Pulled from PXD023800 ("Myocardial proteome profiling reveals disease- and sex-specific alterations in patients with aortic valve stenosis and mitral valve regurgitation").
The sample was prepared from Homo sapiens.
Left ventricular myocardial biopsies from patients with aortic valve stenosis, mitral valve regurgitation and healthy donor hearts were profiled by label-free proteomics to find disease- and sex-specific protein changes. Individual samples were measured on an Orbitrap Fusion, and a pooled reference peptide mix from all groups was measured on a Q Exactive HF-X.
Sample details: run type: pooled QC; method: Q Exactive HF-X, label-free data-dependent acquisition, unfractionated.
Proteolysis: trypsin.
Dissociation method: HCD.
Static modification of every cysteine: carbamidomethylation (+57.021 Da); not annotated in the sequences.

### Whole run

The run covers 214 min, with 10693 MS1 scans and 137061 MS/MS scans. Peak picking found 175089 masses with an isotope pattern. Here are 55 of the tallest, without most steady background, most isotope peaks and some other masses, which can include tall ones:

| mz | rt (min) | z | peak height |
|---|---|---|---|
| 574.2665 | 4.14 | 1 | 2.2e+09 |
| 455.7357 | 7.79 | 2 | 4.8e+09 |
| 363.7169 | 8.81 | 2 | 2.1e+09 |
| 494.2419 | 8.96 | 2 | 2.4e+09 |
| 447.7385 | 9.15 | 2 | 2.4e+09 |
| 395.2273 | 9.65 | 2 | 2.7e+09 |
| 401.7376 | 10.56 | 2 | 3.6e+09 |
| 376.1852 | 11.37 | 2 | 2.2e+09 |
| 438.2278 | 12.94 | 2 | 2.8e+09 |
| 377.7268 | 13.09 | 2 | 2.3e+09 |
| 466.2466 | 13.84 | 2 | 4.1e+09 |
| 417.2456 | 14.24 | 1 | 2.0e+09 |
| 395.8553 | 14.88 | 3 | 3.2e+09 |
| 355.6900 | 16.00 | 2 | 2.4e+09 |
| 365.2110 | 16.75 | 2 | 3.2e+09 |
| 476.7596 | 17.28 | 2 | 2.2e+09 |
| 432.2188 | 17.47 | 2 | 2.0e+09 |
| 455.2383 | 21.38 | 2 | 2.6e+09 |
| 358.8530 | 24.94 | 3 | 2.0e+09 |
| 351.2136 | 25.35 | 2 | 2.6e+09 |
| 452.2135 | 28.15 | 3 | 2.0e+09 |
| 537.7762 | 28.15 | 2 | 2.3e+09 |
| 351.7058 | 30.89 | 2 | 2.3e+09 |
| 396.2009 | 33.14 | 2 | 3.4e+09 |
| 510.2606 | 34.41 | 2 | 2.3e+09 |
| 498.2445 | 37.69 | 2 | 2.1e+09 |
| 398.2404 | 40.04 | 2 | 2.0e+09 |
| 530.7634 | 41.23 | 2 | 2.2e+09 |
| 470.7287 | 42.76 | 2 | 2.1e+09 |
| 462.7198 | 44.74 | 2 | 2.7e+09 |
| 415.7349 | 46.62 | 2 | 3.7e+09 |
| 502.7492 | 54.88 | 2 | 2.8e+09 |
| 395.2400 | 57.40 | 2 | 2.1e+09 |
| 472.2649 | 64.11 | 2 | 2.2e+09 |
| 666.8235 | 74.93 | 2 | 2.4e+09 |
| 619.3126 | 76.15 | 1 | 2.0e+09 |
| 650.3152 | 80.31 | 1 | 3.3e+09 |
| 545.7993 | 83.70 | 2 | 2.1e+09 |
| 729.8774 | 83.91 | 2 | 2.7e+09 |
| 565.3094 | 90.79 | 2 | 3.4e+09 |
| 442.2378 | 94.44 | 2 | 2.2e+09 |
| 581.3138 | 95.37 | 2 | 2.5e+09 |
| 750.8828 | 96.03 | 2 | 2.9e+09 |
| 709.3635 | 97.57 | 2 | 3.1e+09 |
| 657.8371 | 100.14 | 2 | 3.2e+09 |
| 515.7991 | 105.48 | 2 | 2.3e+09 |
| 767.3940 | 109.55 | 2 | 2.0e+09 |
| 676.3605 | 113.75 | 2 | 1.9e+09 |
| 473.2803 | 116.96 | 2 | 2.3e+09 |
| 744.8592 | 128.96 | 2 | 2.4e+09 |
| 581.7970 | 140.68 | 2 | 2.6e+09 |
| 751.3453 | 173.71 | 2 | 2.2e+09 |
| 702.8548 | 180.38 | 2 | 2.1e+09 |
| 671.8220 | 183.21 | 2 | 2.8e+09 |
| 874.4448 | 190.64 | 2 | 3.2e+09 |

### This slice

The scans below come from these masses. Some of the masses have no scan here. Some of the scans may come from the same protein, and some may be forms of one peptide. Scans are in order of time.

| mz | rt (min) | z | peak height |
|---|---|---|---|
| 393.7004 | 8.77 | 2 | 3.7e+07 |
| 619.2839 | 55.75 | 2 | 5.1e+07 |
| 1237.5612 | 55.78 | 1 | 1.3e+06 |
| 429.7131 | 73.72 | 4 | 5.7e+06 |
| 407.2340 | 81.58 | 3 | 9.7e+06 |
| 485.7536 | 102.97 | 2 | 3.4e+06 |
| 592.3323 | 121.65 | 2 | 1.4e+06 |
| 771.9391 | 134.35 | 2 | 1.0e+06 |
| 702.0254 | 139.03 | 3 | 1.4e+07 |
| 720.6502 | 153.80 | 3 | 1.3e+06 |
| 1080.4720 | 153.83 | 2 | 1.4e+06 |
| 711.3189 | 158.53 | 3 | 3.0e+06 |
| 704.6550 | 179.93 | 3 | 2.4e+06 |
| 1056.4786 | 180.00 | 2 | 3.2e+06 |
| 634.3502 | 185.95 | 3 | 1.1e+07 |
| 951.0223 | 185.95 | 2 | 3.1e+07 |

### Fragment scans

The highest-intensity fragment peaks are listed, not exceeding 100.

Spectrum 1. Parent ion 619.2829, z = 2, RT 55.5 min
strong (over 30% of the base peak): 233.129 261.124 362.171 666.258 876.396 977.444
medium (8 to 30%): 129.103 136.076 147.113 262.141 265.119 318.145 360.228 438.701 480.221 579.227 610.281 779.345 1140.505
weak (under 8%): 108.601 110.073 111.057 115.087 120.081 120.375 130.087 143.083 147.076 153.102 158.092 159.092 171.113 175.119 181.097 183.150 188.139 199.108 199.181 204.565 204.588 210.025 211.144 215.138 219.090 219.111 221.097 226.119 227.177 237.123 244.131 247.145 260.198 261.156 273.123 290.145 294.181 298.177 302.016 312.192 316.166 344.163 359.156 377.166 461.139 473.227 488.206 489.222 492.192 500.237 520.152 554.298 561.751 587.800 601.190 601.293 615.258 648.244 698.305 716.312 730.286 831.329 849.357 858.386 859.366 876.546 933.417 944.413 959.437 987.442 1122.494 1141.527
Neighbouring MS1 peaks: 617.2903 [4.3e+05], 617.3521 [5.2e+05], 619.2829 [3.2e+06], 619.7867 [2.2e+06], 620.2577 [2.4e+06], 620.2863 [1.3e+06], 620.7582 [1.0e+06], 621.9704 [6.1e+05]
Fragment matches:
| m/z | ion |
|---|---|
| 147.113 | y(1) |
| 262.141 | y(2) |
| 377.166 | y(3) |
| 492.192 | y(4) |
| 579.227 | y(5) |
| 666.258 | y(6) |
| 779.345 | y(7) |
| 876.396 | y(8) |
| 438.701 | y(8)²⁺ |
| 977.444 | y(9) |
| 489.222 | y(9)²⁺ |
| 1140.505 | y(10) |
| 261.124 | b(2) |
| 362.171 | b(3) |
| 129.103 | y(1)-H2O |
| 130.087 | y(1)-NH3 |
| 244.131 | y(2)-H2O |
| 359.156 | y(3)-H2O |
| 648.244 | y(6)-H2O |
| 858.386 | y(8)-H2O |
| 859.366 | y(8)-NH3 |
| 959.437 | y(9)-H2O |
| 480.221 | y(9)-H2O²⁺ |
| 1122.494 | y(10)-H2O |
| 561.751 | y(10)-H2O²⁺ |
| 344.163 | b(3)-H2O |
| 554.298 | b(5)-H2O |
| 233.129 | a(2) |
| 610.281 | parent-H2O²⁺ |
| 171.113 | int(TP-CO) |
| 181.097 | int(TP-H2O) |
| 183.150 | int(PI-CO) |
| 199.108 | int(TP) |
| 211.144 | int(PI) |
| 237.123 | int(YT-CO) |
| 265.119 | int(YT) |
| 294.181 | int(TPI-H2O) |
| 298.177 | int(PIS) |
| 312.192 | int(TPI) |
| 500.237 | int(PISSD) |
| 136.076 | immonium Y |
Candidate peptides:
1) PYTPISSDDDK (0.99)
Source protein: NADH-cytochrome b5 reductase 3 (CYB5R3, P00387)

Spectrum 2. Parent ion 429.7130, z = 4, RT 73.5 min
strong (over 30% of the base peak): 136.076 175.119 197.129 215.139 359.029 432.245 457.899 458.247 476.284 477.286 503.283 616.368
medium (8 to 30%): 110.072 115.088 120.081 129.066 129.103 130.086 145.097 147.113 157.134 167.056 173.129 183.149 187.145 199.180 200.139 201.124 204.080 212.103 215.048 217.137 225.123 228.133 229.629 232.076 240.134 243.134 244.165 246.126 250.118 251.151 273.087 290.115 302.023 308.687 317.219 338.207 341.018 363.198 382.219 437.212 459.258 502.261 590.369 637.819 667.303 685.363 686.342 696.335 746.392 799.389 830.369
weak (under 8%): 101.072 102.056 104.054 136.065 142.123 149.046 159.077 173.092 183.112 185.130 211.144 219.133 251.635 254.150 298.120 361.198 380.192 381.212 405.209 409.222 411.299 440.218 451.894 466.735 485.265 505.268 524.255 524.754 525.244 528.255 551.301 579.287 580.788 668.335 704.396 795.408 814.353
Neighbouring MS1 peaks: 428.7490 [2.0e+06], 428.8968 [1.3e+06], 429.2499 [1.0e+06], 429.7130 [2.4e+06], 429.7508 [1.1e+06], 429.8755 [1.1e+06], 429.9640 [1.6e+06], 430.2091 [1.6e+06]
Fragment matches:
| m/z | ion |
|---|---|
| 175.119 | y(1) |
| 405.209 | y(3) |
| 502.261 | y(4) |
| 251.635 | y(4)²⁺ |
| 696.335 | y(6) |
| 795.408 | y(7) |
| 466.735 | y(8)²⁺ |
| 524.255 | y(9)²⁺ |
| 580.788 | y(10)²⁺ |
| 637.819 | y(11)²⁺ |
| 686.342 | y(12)²⁺ |
| 457.899 | y(12)³⁺ |
| 232.076 | b(2) |
| 204.080 | a(2) |
| 102.056 | immonium E |
| 110.072 | immonium H |
| 524.754 | y(9)²⁺ 13C |
Candidate peptides:
1) ACLPNLDHVGHPTER (0.99)
Source protein: NADH-cytochrome b5 reductase 3 (CYB5R3, P00387)

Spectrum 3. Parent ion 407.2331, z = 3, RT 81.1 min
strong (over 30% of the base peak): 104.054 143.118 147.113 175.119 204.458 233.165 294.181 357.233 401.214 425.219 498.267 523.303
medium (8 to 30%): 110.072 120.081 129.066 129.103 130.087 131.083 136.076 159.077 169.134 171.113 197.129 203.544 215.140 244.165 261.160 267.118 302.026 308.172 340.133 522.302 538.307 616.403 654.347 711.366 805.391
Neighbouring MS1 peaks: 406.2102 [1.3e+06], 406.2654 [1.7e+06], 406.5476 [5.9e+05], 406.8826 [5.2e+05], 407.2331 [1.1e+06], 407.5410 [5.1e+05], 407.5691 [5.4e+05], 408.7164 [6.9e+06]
Fragment matches: -
Candidate peptides: unassigned

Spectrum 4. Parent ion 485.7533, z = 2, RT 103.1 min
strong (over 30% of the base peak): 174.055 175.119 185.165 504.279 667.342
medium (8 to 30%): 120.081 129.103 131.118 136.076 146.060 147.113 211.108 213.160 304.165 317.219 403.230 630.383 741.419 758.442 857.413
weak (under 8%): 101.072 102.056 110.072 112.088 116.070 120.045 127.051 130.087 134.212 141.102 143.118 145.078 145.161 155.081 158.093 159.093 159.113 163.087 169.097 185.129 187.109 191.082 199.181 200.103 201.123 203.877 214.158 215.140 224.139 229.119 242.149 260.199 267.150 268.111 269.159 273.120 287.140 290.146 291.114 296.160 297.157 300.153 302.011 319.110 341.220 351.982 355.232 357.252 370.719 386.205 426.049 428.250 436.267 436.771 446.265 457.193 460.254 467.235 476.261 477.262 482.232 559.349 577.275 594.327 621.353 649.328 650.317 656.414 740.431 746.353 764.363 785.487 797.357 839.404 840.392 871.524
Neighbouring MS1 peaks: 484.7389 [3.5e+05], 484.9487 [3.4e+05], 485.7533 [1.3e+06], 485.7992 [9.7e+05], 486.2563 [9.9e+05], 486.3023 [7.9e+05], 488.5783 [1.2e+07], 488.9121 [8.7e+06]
Fragment matches:
| m/z | ion |
|---|---|
| 175.119 | y(1) |
| 290.146 | y(2) |
| 403.230 | y(3) |
| 504.279 | y(4) |
| 667.342 | y(5) |
| 857.413 | y(6) |
| 304.165 | b(2) |
| 158.093 | y(1)-NH3 |
| 273.120 | y(2)-NH3 |
| 386.205 | y(3)-NH3 |
| 649.328 | y(5)-H2O |
| 650.317 | y(5)-NH3 |
| 839.404 | y(6)-H2O |
| 840.392 | y(6)-NH3 |
| 112.088 | immonium R-NH3 |
| 136.076 | immonium Y |
| 159.093 | immonium W |
Candidate peptides:
1) LW(+3.99)YTLDR (0.90)
Source protein: NADH-cytochrome b5 reductase 3 (CYB5R3, P00387) (or a close relative)

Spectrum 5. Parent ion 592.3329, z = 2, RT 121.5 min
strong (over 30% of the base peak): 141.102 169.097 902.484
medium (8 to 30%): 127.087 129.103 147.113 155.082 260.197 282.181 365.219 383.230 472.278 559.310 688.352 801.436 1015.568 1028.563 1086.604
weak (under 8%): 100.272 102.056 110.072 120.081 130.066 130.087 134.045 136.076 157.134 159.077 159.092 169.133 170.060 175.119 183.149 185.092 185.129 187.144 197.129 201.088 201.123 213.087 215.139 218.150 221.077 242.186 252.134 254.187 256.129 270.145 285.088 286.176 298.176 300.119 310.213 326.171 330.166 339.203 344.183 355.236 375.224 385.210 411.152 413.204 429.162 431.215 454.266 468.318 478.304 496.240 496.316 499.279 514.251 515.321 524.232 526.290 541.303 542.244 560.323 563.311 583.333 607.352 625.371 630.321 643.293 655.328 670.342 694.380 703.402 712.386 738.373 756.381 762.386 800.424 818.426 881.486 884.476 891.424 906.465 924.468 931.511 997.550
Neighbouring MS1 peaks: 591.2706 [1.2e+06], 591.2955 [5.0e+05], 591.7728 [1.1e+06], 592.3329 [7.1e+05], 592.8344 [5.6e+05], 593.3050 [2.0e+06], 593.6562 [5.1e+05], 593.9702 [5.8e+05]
Fragment matches:
| m/z | ion |
|---|---|
| 147.113 | y(1) |
| 260.197 | y(2) |
| 375.224 | y(3) |
| 472.278 | y(4) |
| 559.310 | y(5) |
| 688.352 | y(6) |
| 801.436 | y(7) |
| 902.484 | y(8) |
| 1015.568 | y(9) |
| 1086.604 | y(10) |
| 169.097 | b(2) |
| 282.181 | b(3) |
| 383.230 | b(4) |
| 496.316 | b(5) |
| 712.386 | b(7) |
| 924.468 | b(9) |
| 129.103 | y(1)-H2O |
| 130.087 | y(1)-NH3 |
| 242.186 | y(2)-H2O |
| 454.266 | y(4)-H2O |
| 541.303 | y(5)-H2O |
| 670.342 | y(6)-H2O |
| 884.476 | y(8)-H2O |
| 997.550 | y(9)-H2O |
| 499.279 | y(9)-H2O²⁺ |
| 365.219 | b(4)-H2O |
| 478.304 | b(5)-H2O |
| 607.352 | b(6)-H2O |
| 694.380 | b(7)-H2O |
| 906.465 | b(9)-H2O |
| 141.102 | a(2) |
| 254.187 | a(3) |
| 355.236 | a(4) |
| 468.318 | a(5) |
| 157.134 | int(AI-CO) |
| 185.092 | int(SP) |
| 185.129 | int(AI) |
| 187.144 | int(IT-CO) |
| 197.129 | int(IT-H2O) |
| 213.087 | int(PD) |
| 215.139 | int(IT) |
| 286.176 | int(AIT) |
| 300.119 | int(SPD) |
| 326.171 | int(PDI) |
| 330.166 | int(LES) |
| 344.183 | int(TLE) |
| 413.204 | int(SPDI) |
| 429.162 | int(ESPD) |
| 431.215 | int(TLES) |
| 102.056 | immonium E |
Candidate peptides:
1) PAITLESPDIK (0.99)
Source protein: NADH-cytochrome b5 reductase 3 (CYB5R3, P00387)

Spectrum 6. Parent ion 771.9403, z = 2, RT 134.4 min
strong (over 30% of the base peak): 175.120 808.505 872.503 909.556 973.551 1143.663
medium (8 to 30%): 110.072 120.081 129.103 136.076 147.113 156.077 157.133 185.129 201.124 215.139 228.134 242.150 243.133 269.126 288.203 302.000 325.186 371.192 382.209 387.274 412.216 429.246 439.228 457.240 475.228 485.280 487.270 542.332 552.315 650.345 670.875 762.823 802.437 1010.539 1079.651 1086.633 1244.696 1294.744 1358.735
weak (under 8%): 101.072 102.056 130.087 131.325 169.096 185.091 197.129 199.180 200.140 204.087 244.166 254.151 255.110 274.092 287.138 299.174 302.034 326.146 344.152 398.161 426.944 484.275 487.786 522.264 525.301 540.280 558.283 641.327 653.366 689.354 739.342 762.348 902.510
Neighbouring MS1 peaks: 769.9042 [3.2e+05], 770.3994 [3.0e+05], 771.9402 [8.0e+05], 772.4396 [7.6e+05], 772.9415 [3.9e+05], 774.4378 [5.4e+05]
Fragment matches:
| m/z | ion |
|---|---|
| 175.120 | y(1) |
| 288.203 | y(2) |
| 387.274 | y(3) |
| 872.503 | y(7) |
| 973.551 | y(8) |
| 487.270 | y(8)²⁺ |
| 1086.633 | y(9) |
| 1143.663 | y(10) |
| 1244.696 | y(11) |
| 1358.735 | y(13) |
| 185.129 | b(2) |
| 242.150 | b(3) |
| 299.174 | b(4) |
| 457.240 | b(6) |
| 808.505 | y(7)-CH4SO |
| 909.556 | y(8)-CH4SO |
| 1079.651 | y(10)-CH4SO |
| 1294.744 | y(13)-CH4SO |
| 670.875 | y(13)-H2O²⁺ |
| 382.209 | b(5)-H2O |
| 439.228 | b(6)-H2O |
| 552.315 | b(7)-H2O |
| 653.366 | b(8)-H2O |
| 1010.539 | b(11)-H2O |
| 157.133 | a(2) |
| 429.246 | a(6) |
| 197.129 | int(IT-H2O) |
| 200.140 | int(QV-CO) |
| 215.139 | int(IT) |
| 228.134 | int(QV) |
| 101.072 | immonium Q |
Candidate peptides:
1) IAGGTGITPM(+15.99)LQVIR (0.80)
2) IAGGTGITP(+15.99)MLQVIR (0.15)
Source protein: NADH-cytochrome b5 reductase 3 (CYB5R3, P00387)

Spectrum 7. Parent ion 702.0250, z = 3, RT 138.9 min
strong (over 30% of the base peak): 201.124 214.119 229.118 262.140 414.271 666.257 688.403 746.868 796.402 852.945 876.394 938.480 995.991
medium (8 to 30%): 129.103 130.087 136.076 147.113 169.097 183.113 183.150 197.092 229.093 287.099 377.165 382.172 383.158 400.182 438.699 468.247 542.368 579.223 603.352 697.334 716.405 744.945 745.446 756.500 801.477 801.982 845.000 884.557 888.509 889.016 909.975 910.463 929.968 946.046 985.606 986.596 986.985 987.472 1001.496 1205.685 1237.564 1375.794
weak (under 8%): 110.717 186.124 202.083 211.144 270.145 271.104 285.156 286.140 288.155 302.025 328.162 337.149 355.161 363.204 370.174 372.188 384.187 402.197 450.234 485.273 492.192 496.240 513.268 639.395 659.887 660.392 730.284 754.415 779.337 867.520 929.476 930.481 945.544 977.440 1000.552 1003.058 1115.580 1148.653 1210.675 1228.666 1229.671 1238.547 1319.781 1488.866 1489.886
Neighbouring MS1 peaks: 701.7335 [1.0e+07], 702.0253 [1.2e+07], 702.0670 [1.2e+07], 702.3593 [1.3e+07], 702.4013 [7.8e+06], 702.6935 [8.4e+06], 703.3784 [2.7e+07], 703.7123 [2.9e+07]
Against scan 1, this peptide measures about 866.50 Da heavier. The peaks in common include scan 1's y(3), y(4), y(5), y(6), y(7), y(8), y(8)²⁺ and y(9). Shifted by that mass: that scan's b(3) to 1228.666 (b(11) here).
Fragment matches:
| m/z | ion |
|---|---|
| 147.113 | y(1) |
| 262.140 | y(2) |
| 377.165 | y(3) |
| 492.192 | y(4) |
| 579.223 | y(5) |
| 666.257 | y(6) |
| 779.337 | y(7) |
| 876.394 | y(8) |
| 438.699 | y(8)²⁺ |
| 977.440 | y(9) |
| 1237.564 | y(11) |
| 697.334 | y(12)²⁺ |
| 746.868 | y(13)²⁺ |
| 796.402 | y(14)²⁺ |
| 852.945 | y(15)²⁺ |
| 909.975 | y(16)²⁺ |
| 938.480 | y(17)²⁺ |
| 995.991 | y(18)²⁺ |
| 229.118 | b(2) |
| 286.140 | b(3) |
| 400.182 | b(4) |
| 513.268 | b(5) |
| 1228.666 | b(11) |
| 129.103 | y(1)-H2O |
| 130.087 | y(1)-NH3 |
| 929.476 | y(17)-H2O²⁺ |
| 929.968 | y(17)-NH3²⁺ |
| 986.985 | y(18)-H2O²⁺ |
| 987.472 | y(18)-NH3²⁺ |
| 382.172 | b(4)-H2O |
| 383.158 | b(4)-NH3 |
| 496.240 | b(5)-NH3 |
| 1210.675 | b(11)-H2O |
| 754.415 | b(14)-H2O²⁺ |
| 201.124 | a(2) |
| 372.188 | a(4) |
| 485.273 | a(5) |
| 183.150 | int(PI-CO) |
| 211.144 | int(PI) |
| 270.145 | int(ISS-H2O) |
| 285.156 | int(GNL) |
| 287.099 | int(DGN) |
| 288.155 | int(ISS) |
| 136.076 | immonium Y |
| 1229.671 | b(11) 13C |
Candidate peptides:
1) IDGNLVVRPYTPISSDDDK (0.99)
Source protein: NADH-cytochrome b5 reductase 3 (CYB5R3, P00387)

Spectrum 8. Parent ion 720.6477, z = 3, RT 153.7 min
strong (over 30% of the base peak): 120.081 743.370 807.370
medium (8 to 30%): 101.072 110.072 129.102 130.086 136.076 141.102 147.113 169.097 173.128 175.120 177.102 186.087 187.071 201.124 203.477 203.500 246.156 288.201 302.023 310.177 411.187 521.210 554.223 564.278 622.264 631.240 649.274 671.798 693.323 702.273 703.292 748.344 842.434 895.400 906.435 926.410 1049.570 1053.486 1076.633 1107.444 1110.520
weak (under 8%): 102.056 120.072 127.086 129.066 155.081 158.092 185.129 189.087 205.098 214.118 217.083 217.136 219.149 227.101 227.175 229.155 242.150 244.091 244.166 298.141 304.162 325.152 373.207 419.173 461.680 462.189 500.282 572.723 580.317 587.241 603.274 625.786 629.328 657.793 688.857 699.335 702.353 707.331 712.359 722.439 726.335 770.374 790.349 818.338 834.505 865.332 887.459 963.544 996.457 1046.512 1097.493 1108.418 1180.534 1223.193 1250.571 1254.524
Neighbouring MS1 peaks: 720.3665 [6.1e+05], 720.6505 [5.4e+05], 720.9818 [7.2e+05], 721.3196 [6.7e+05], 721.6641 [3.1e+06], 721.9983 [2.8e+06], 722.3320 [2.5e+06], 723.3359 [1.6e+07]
Fragment matches:
| m/z | ion |
|---|---|
| 175.120 | y(1) |
| 288.201 | y(2) |
| 564.278 | y(4) |
| 693.323 | y(5) |
| 807.370 | y(6) |
| 906.435 | y(7) |
| 1053.486 | y(8) |
| 1110.520 | y(9) |
| 169.097 | b(2) |
| 298.141 | b(3) |
| 587.241 | b(5) |
| 702.273 | b(6) |
| 865.332 | b(7) |
| 1107.444 | b(10) |
| 1254.524 | b(11) |
| 158.092 | y(1)-NH3 |
| 500.282 | y(4)-CH4SO |
| 629.328 | y(5)-CH4SO |
| 743.370 | y(6)-CH4SO |
| 790.349 | y(6)-NH3 |
| 842.434 | y(7)-CH4SO |
| 141.102 | a(2) |
| 631.240 | int(PEAW(+31.99)D) |
| 101.072 | immonium Q |
| 102.056 | immonium E |
| 120.081 | immonium F |
| 136.076 | immonium Y |
Candidate peptides:
1) APEAW(+31.99)DYGQGFVNEEM(+15.99)IR (0.85)
Source protein: NADH-cytochrome b5 reductase 3 (CYB5R3, P00387)

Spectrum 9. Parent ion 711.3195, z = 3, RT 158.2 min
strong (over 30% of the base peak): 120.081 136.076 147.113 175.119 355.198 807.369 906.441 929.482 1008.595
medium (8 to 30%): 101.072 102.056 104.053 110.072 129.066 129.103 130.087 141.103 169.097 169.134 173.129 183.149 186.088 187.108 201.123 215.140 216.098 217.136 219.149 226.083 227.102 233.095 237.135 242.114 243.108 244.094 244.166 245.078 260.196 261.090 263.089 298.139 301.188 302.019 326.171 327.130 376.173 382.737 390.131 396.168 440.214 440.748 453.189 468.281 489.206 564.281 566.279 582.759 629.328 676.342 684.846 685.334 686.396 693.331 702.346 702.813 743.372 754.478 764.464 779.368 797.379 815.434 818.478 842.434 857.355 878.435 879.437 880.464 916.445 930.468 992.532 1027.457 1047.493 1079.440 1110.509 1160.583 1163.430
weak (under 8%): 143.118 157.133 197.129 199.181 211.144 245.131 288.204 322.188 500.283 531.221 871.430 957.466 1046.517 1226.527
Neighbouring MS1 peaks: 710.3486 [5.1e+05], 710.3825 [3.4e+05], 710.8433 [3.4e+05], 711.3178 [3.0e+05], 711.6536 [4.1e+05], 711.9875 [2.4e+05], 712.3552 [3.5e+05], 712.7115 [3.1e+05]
Compared with scan 8, the neutral mass is about 27.98 Da lighter. The peaks in common include that scan's b(3), y(1), y(2), y(4), y(5), y(6), y(7) and y(9). Shifted by that mass: that scan's b(10) to 1079.440, b(11) to 1226.527.
Fragment matches:
| m/z | ion |
|---|---|
| 175.119 | y(1) |
| 288.204 | y(2) |
| 564.281 | y(4) |
| 693.331 | y(5) |
| 807.369 | y(6) |
| 906.441 | y(7) |
| 1110.509 | y(9) |
| 169.097 | b(2) |
| 298.139 | b(3) |
| 1079.440 | b(10) |
| 1226.527 | b(11) |
| 500.283 | y(4)-CH4SO |
| 629.328 | y(5)-CH4SO |
| 743.372 | y(6)-CH4SO |
| 842.434 | y(7)-CH4SO |
| 141.103 | a(2) |
| 243.108 | int(GQG) |
| 101.072 | immonium Q |
| 102.056 | immonium E |
| 104.053 | immonium M |
| 120.081 | immonium F |
| 136.076 | immonium Y |
Candidate peptides:
1) APEAW(+3.99)DYGQGFVNEEM(+15.99)IR (0.80)
Source protein: NADH-cytochrome b5 reductase 3 (CYB5R3, P00387), if the peptide is right

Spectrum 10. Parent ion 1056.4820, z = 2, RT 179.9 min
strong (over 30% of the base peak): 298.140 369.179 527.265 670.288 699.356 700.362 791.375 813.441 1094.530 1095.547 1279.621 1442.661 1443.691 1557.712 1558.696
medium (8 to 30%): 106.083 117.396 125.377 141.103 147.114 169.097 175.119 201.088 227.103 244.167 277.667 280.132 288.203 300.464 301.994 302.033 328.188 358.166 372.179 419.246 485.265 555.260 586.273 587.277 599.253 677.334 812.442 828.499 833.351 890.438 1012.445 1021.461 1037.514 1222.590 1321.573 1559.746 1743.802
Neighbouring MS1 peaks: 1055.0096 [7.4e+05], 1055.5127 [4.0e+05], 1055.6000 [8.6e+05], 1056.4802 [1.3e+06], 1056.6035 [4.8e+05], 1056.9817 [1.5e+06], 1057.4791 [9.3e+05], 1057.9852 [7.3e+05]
Against scan 8, this peptide measures about 47.97 Da lighter. Recurring here: scan 8's b(2), b(3), y(1) and y(2).
Fragment matches:
| m/z | ion |
|---|---|
| 175.119 | y(1) |
| 288.203 | y(2) |
| 419.246 | y(3) |
| 677.334 | y(5) |
| 791.375 | y(6) |
| 890.438 | y(7) |
| 1037.514 | y(8) |
| 1094.530 | y(9) |
| 1222.590 | y(10) |
| 1279.621 | y(11) |
| 1442.661 | y(12) |
| 1557.712 | y(13) |
| 1743.802 | y(14) |
| 169.097 | b(2) |
| 298.140 | b(3) |
| 369.179 | b(4) |
| 555.260 | b(5) |
| 670.288 | b(6) |
| 833.351 | b(7) |
| 1321.573 | b(12) |
| 1012.445 | y(17)-NH3²⁺ |
| 280.132 | b(3)-H2O |
| 141.103 | a(2) |
| 527.265 | a(5) |
| 201.088 | int(EA) |
| 227.103 | int(PE) |
| 599.253 | int(PEAWD) |
Candidate peptides:
1) APEAWDYGQGFVNEEMIR (0.99)
Source protein: NADH-cytochrome b5 reductase 3 (CYB5R3, P00387)

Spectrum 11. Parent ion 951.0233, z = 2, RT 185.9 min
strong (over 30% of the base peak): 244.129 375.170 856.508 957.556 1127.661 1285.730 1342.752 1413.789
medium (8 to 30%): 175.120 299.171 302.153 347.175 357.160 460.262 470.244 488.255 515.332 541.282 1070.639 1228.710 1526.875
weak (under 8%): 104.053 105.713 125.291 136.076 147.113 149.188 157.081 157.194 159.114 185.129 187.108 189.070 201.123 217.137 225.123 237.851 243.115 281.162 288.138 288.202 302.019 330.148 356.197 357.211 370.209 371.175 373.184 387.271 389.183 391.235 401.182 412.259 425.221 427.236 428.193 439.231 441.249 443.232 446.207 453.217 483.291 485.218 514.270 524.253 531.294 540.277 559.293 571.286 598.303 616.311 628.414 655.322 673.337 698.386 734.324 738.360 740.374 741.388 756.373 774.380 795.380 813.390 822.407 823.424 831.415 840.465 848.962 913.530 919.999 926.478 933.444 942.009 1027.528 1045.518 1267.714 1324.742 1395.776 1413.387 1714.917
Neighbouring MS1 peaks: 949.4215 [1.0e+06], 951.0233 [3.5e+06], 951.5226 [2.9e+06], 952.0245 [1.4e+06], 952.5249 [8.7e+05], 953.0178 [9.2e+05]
Fragment matches:
| m/z | ion |
|---|---|
| 175.120 | y(1) |
| 288.202 | y(2) |
| 387.271 | y(3) |
| 515.332 | y(4) |
| 628.414 | y(5) |
| 856.508 | y(7) |
| 957.556 | y(8) |
| 1070.639 | y(9) |
| 1127.661 | y(10) |
| 1228.710 | y(11) |
| 1285.730 | y(12) |
| 1342.752 | y(13) |
| 1413.789 | y(14) |
| 1526.875 | y(15) |
| 187.108 | b(2) |
| 244.129 | b(3) |
| 375.170 | b(4) |
| 488.255 | b(5) |
| 559.293 | b(6) |
| 616.311 | b(7) |
| 673.337 | b(8) |
| 774.380 | b(9) |
| 1267.714 | y(12)-H2O |
| 1324.742 | y(13)-H2O |
| 1395.776 | y(14)-H2O |
| 698.386 | y(14)-H2O²⁺ |
| 848.962 | y(17)-H2O²⁺ |
| 357.160 | b(4)-H2O |
| 470.244 | b(5)-H2O |
| 541.282 | b(6)-H2O |
| 598.303 | b(7)-H2O |
| 655.322 | b(8)-H2O |
| 756.373 | b(9)-H2O |
| 813.390 | b(10)-H2O |
| 926.478 | b(11)-H2O |
| 1027.528 | b(12)-H2O |
| 159.114 | a(2) |
| 347.175 | a(4) |
| 460.262 | a(5) |
| 531.294 | a(6) |
| 942.009 | parent-H2O²⁺ |
| 185.129 | int(IA) |
| 189.070 | int(GM) |
| 288.138 | int(VGM) |
| 299.171 | int(IAGG) |
| 302.153 | int(GMI) |
| 330.148 | int(TPM) |
| 443.232 | int(ITPM) |
| 104.053 | immonium M |
Candidate peptides:
1) SVGMIAGGTGITPMLQVIR (0.99)
Source protein: NADH-cytochrome b5 reductase 3 (CYB5R3, P00387)

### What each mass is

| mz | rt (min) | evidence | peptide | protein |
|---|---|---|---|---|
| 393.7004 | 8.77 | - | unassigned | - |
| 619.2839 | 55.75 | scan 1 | PYTPISSDDDK | CYB5R3 |
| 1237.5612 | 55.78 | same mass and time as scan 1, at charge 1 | PYTPISSDDDK | CYB5R3 |
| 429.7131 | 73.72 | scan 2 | ACLPNLDHVGHPTER | CYB5R3 |
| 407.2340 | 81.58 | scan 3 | unassigned | - |
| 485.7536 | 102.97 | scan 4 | LW(+3.99)YTLDR | CYB5R3 (or a close relative) |
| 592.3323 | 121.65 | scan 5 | PAITLESPDIK | CYB5R3 |
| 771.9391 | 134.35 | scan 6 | IAGGTGITPM(+15.99)LQVIR (site uncertain) | CYB5R3 |
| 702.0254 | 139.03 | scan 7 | IDGNLVVRPYTPISSDDDK | CYB5R3 |
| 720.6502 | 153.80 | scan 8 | APEAW(+31.99)DYGQGFVNEEM(+15.99)IR | CYB5R3 |
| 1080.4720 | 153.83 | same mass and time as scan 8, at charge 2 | APEAW(+31.99)DYGQGFVNEEM(+15.99)IR | CYB5R3 |
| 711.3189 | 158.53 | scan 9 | APEAW(+3.99)DYGQGFVNEEM(+15.99)IR (uncertain) | CYB5R3, if the peptide is right |
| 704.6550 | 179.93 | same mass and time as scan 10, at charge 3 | APEAWDYGQGFVNEEMIR | CYB5R3 |
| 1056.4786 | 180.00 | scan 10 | APEAWDYGQGFVNEEMIR | CYB5R3 |
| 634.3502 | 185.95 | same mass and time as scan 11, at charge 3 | SVGMIAGGTGITPMLQVIR | CYB5R3 |
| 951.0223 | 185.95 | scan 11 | SVGMIAGGTGITPMLQVIR | CYB5R3 |

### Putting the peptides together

- Scans 1, 2, 4, 5, 6, 7, 8, 10 and 11: 8 peptides of NADH-cytochrome b5 reductase 3 (CYB5R3, P00387). These scans cover residues 32-42, 85-103, 174-192, 235-259 and 283-297 of its 301 residues. 1 of the peptides could also come from a close relative. Scan 9 may belong here too.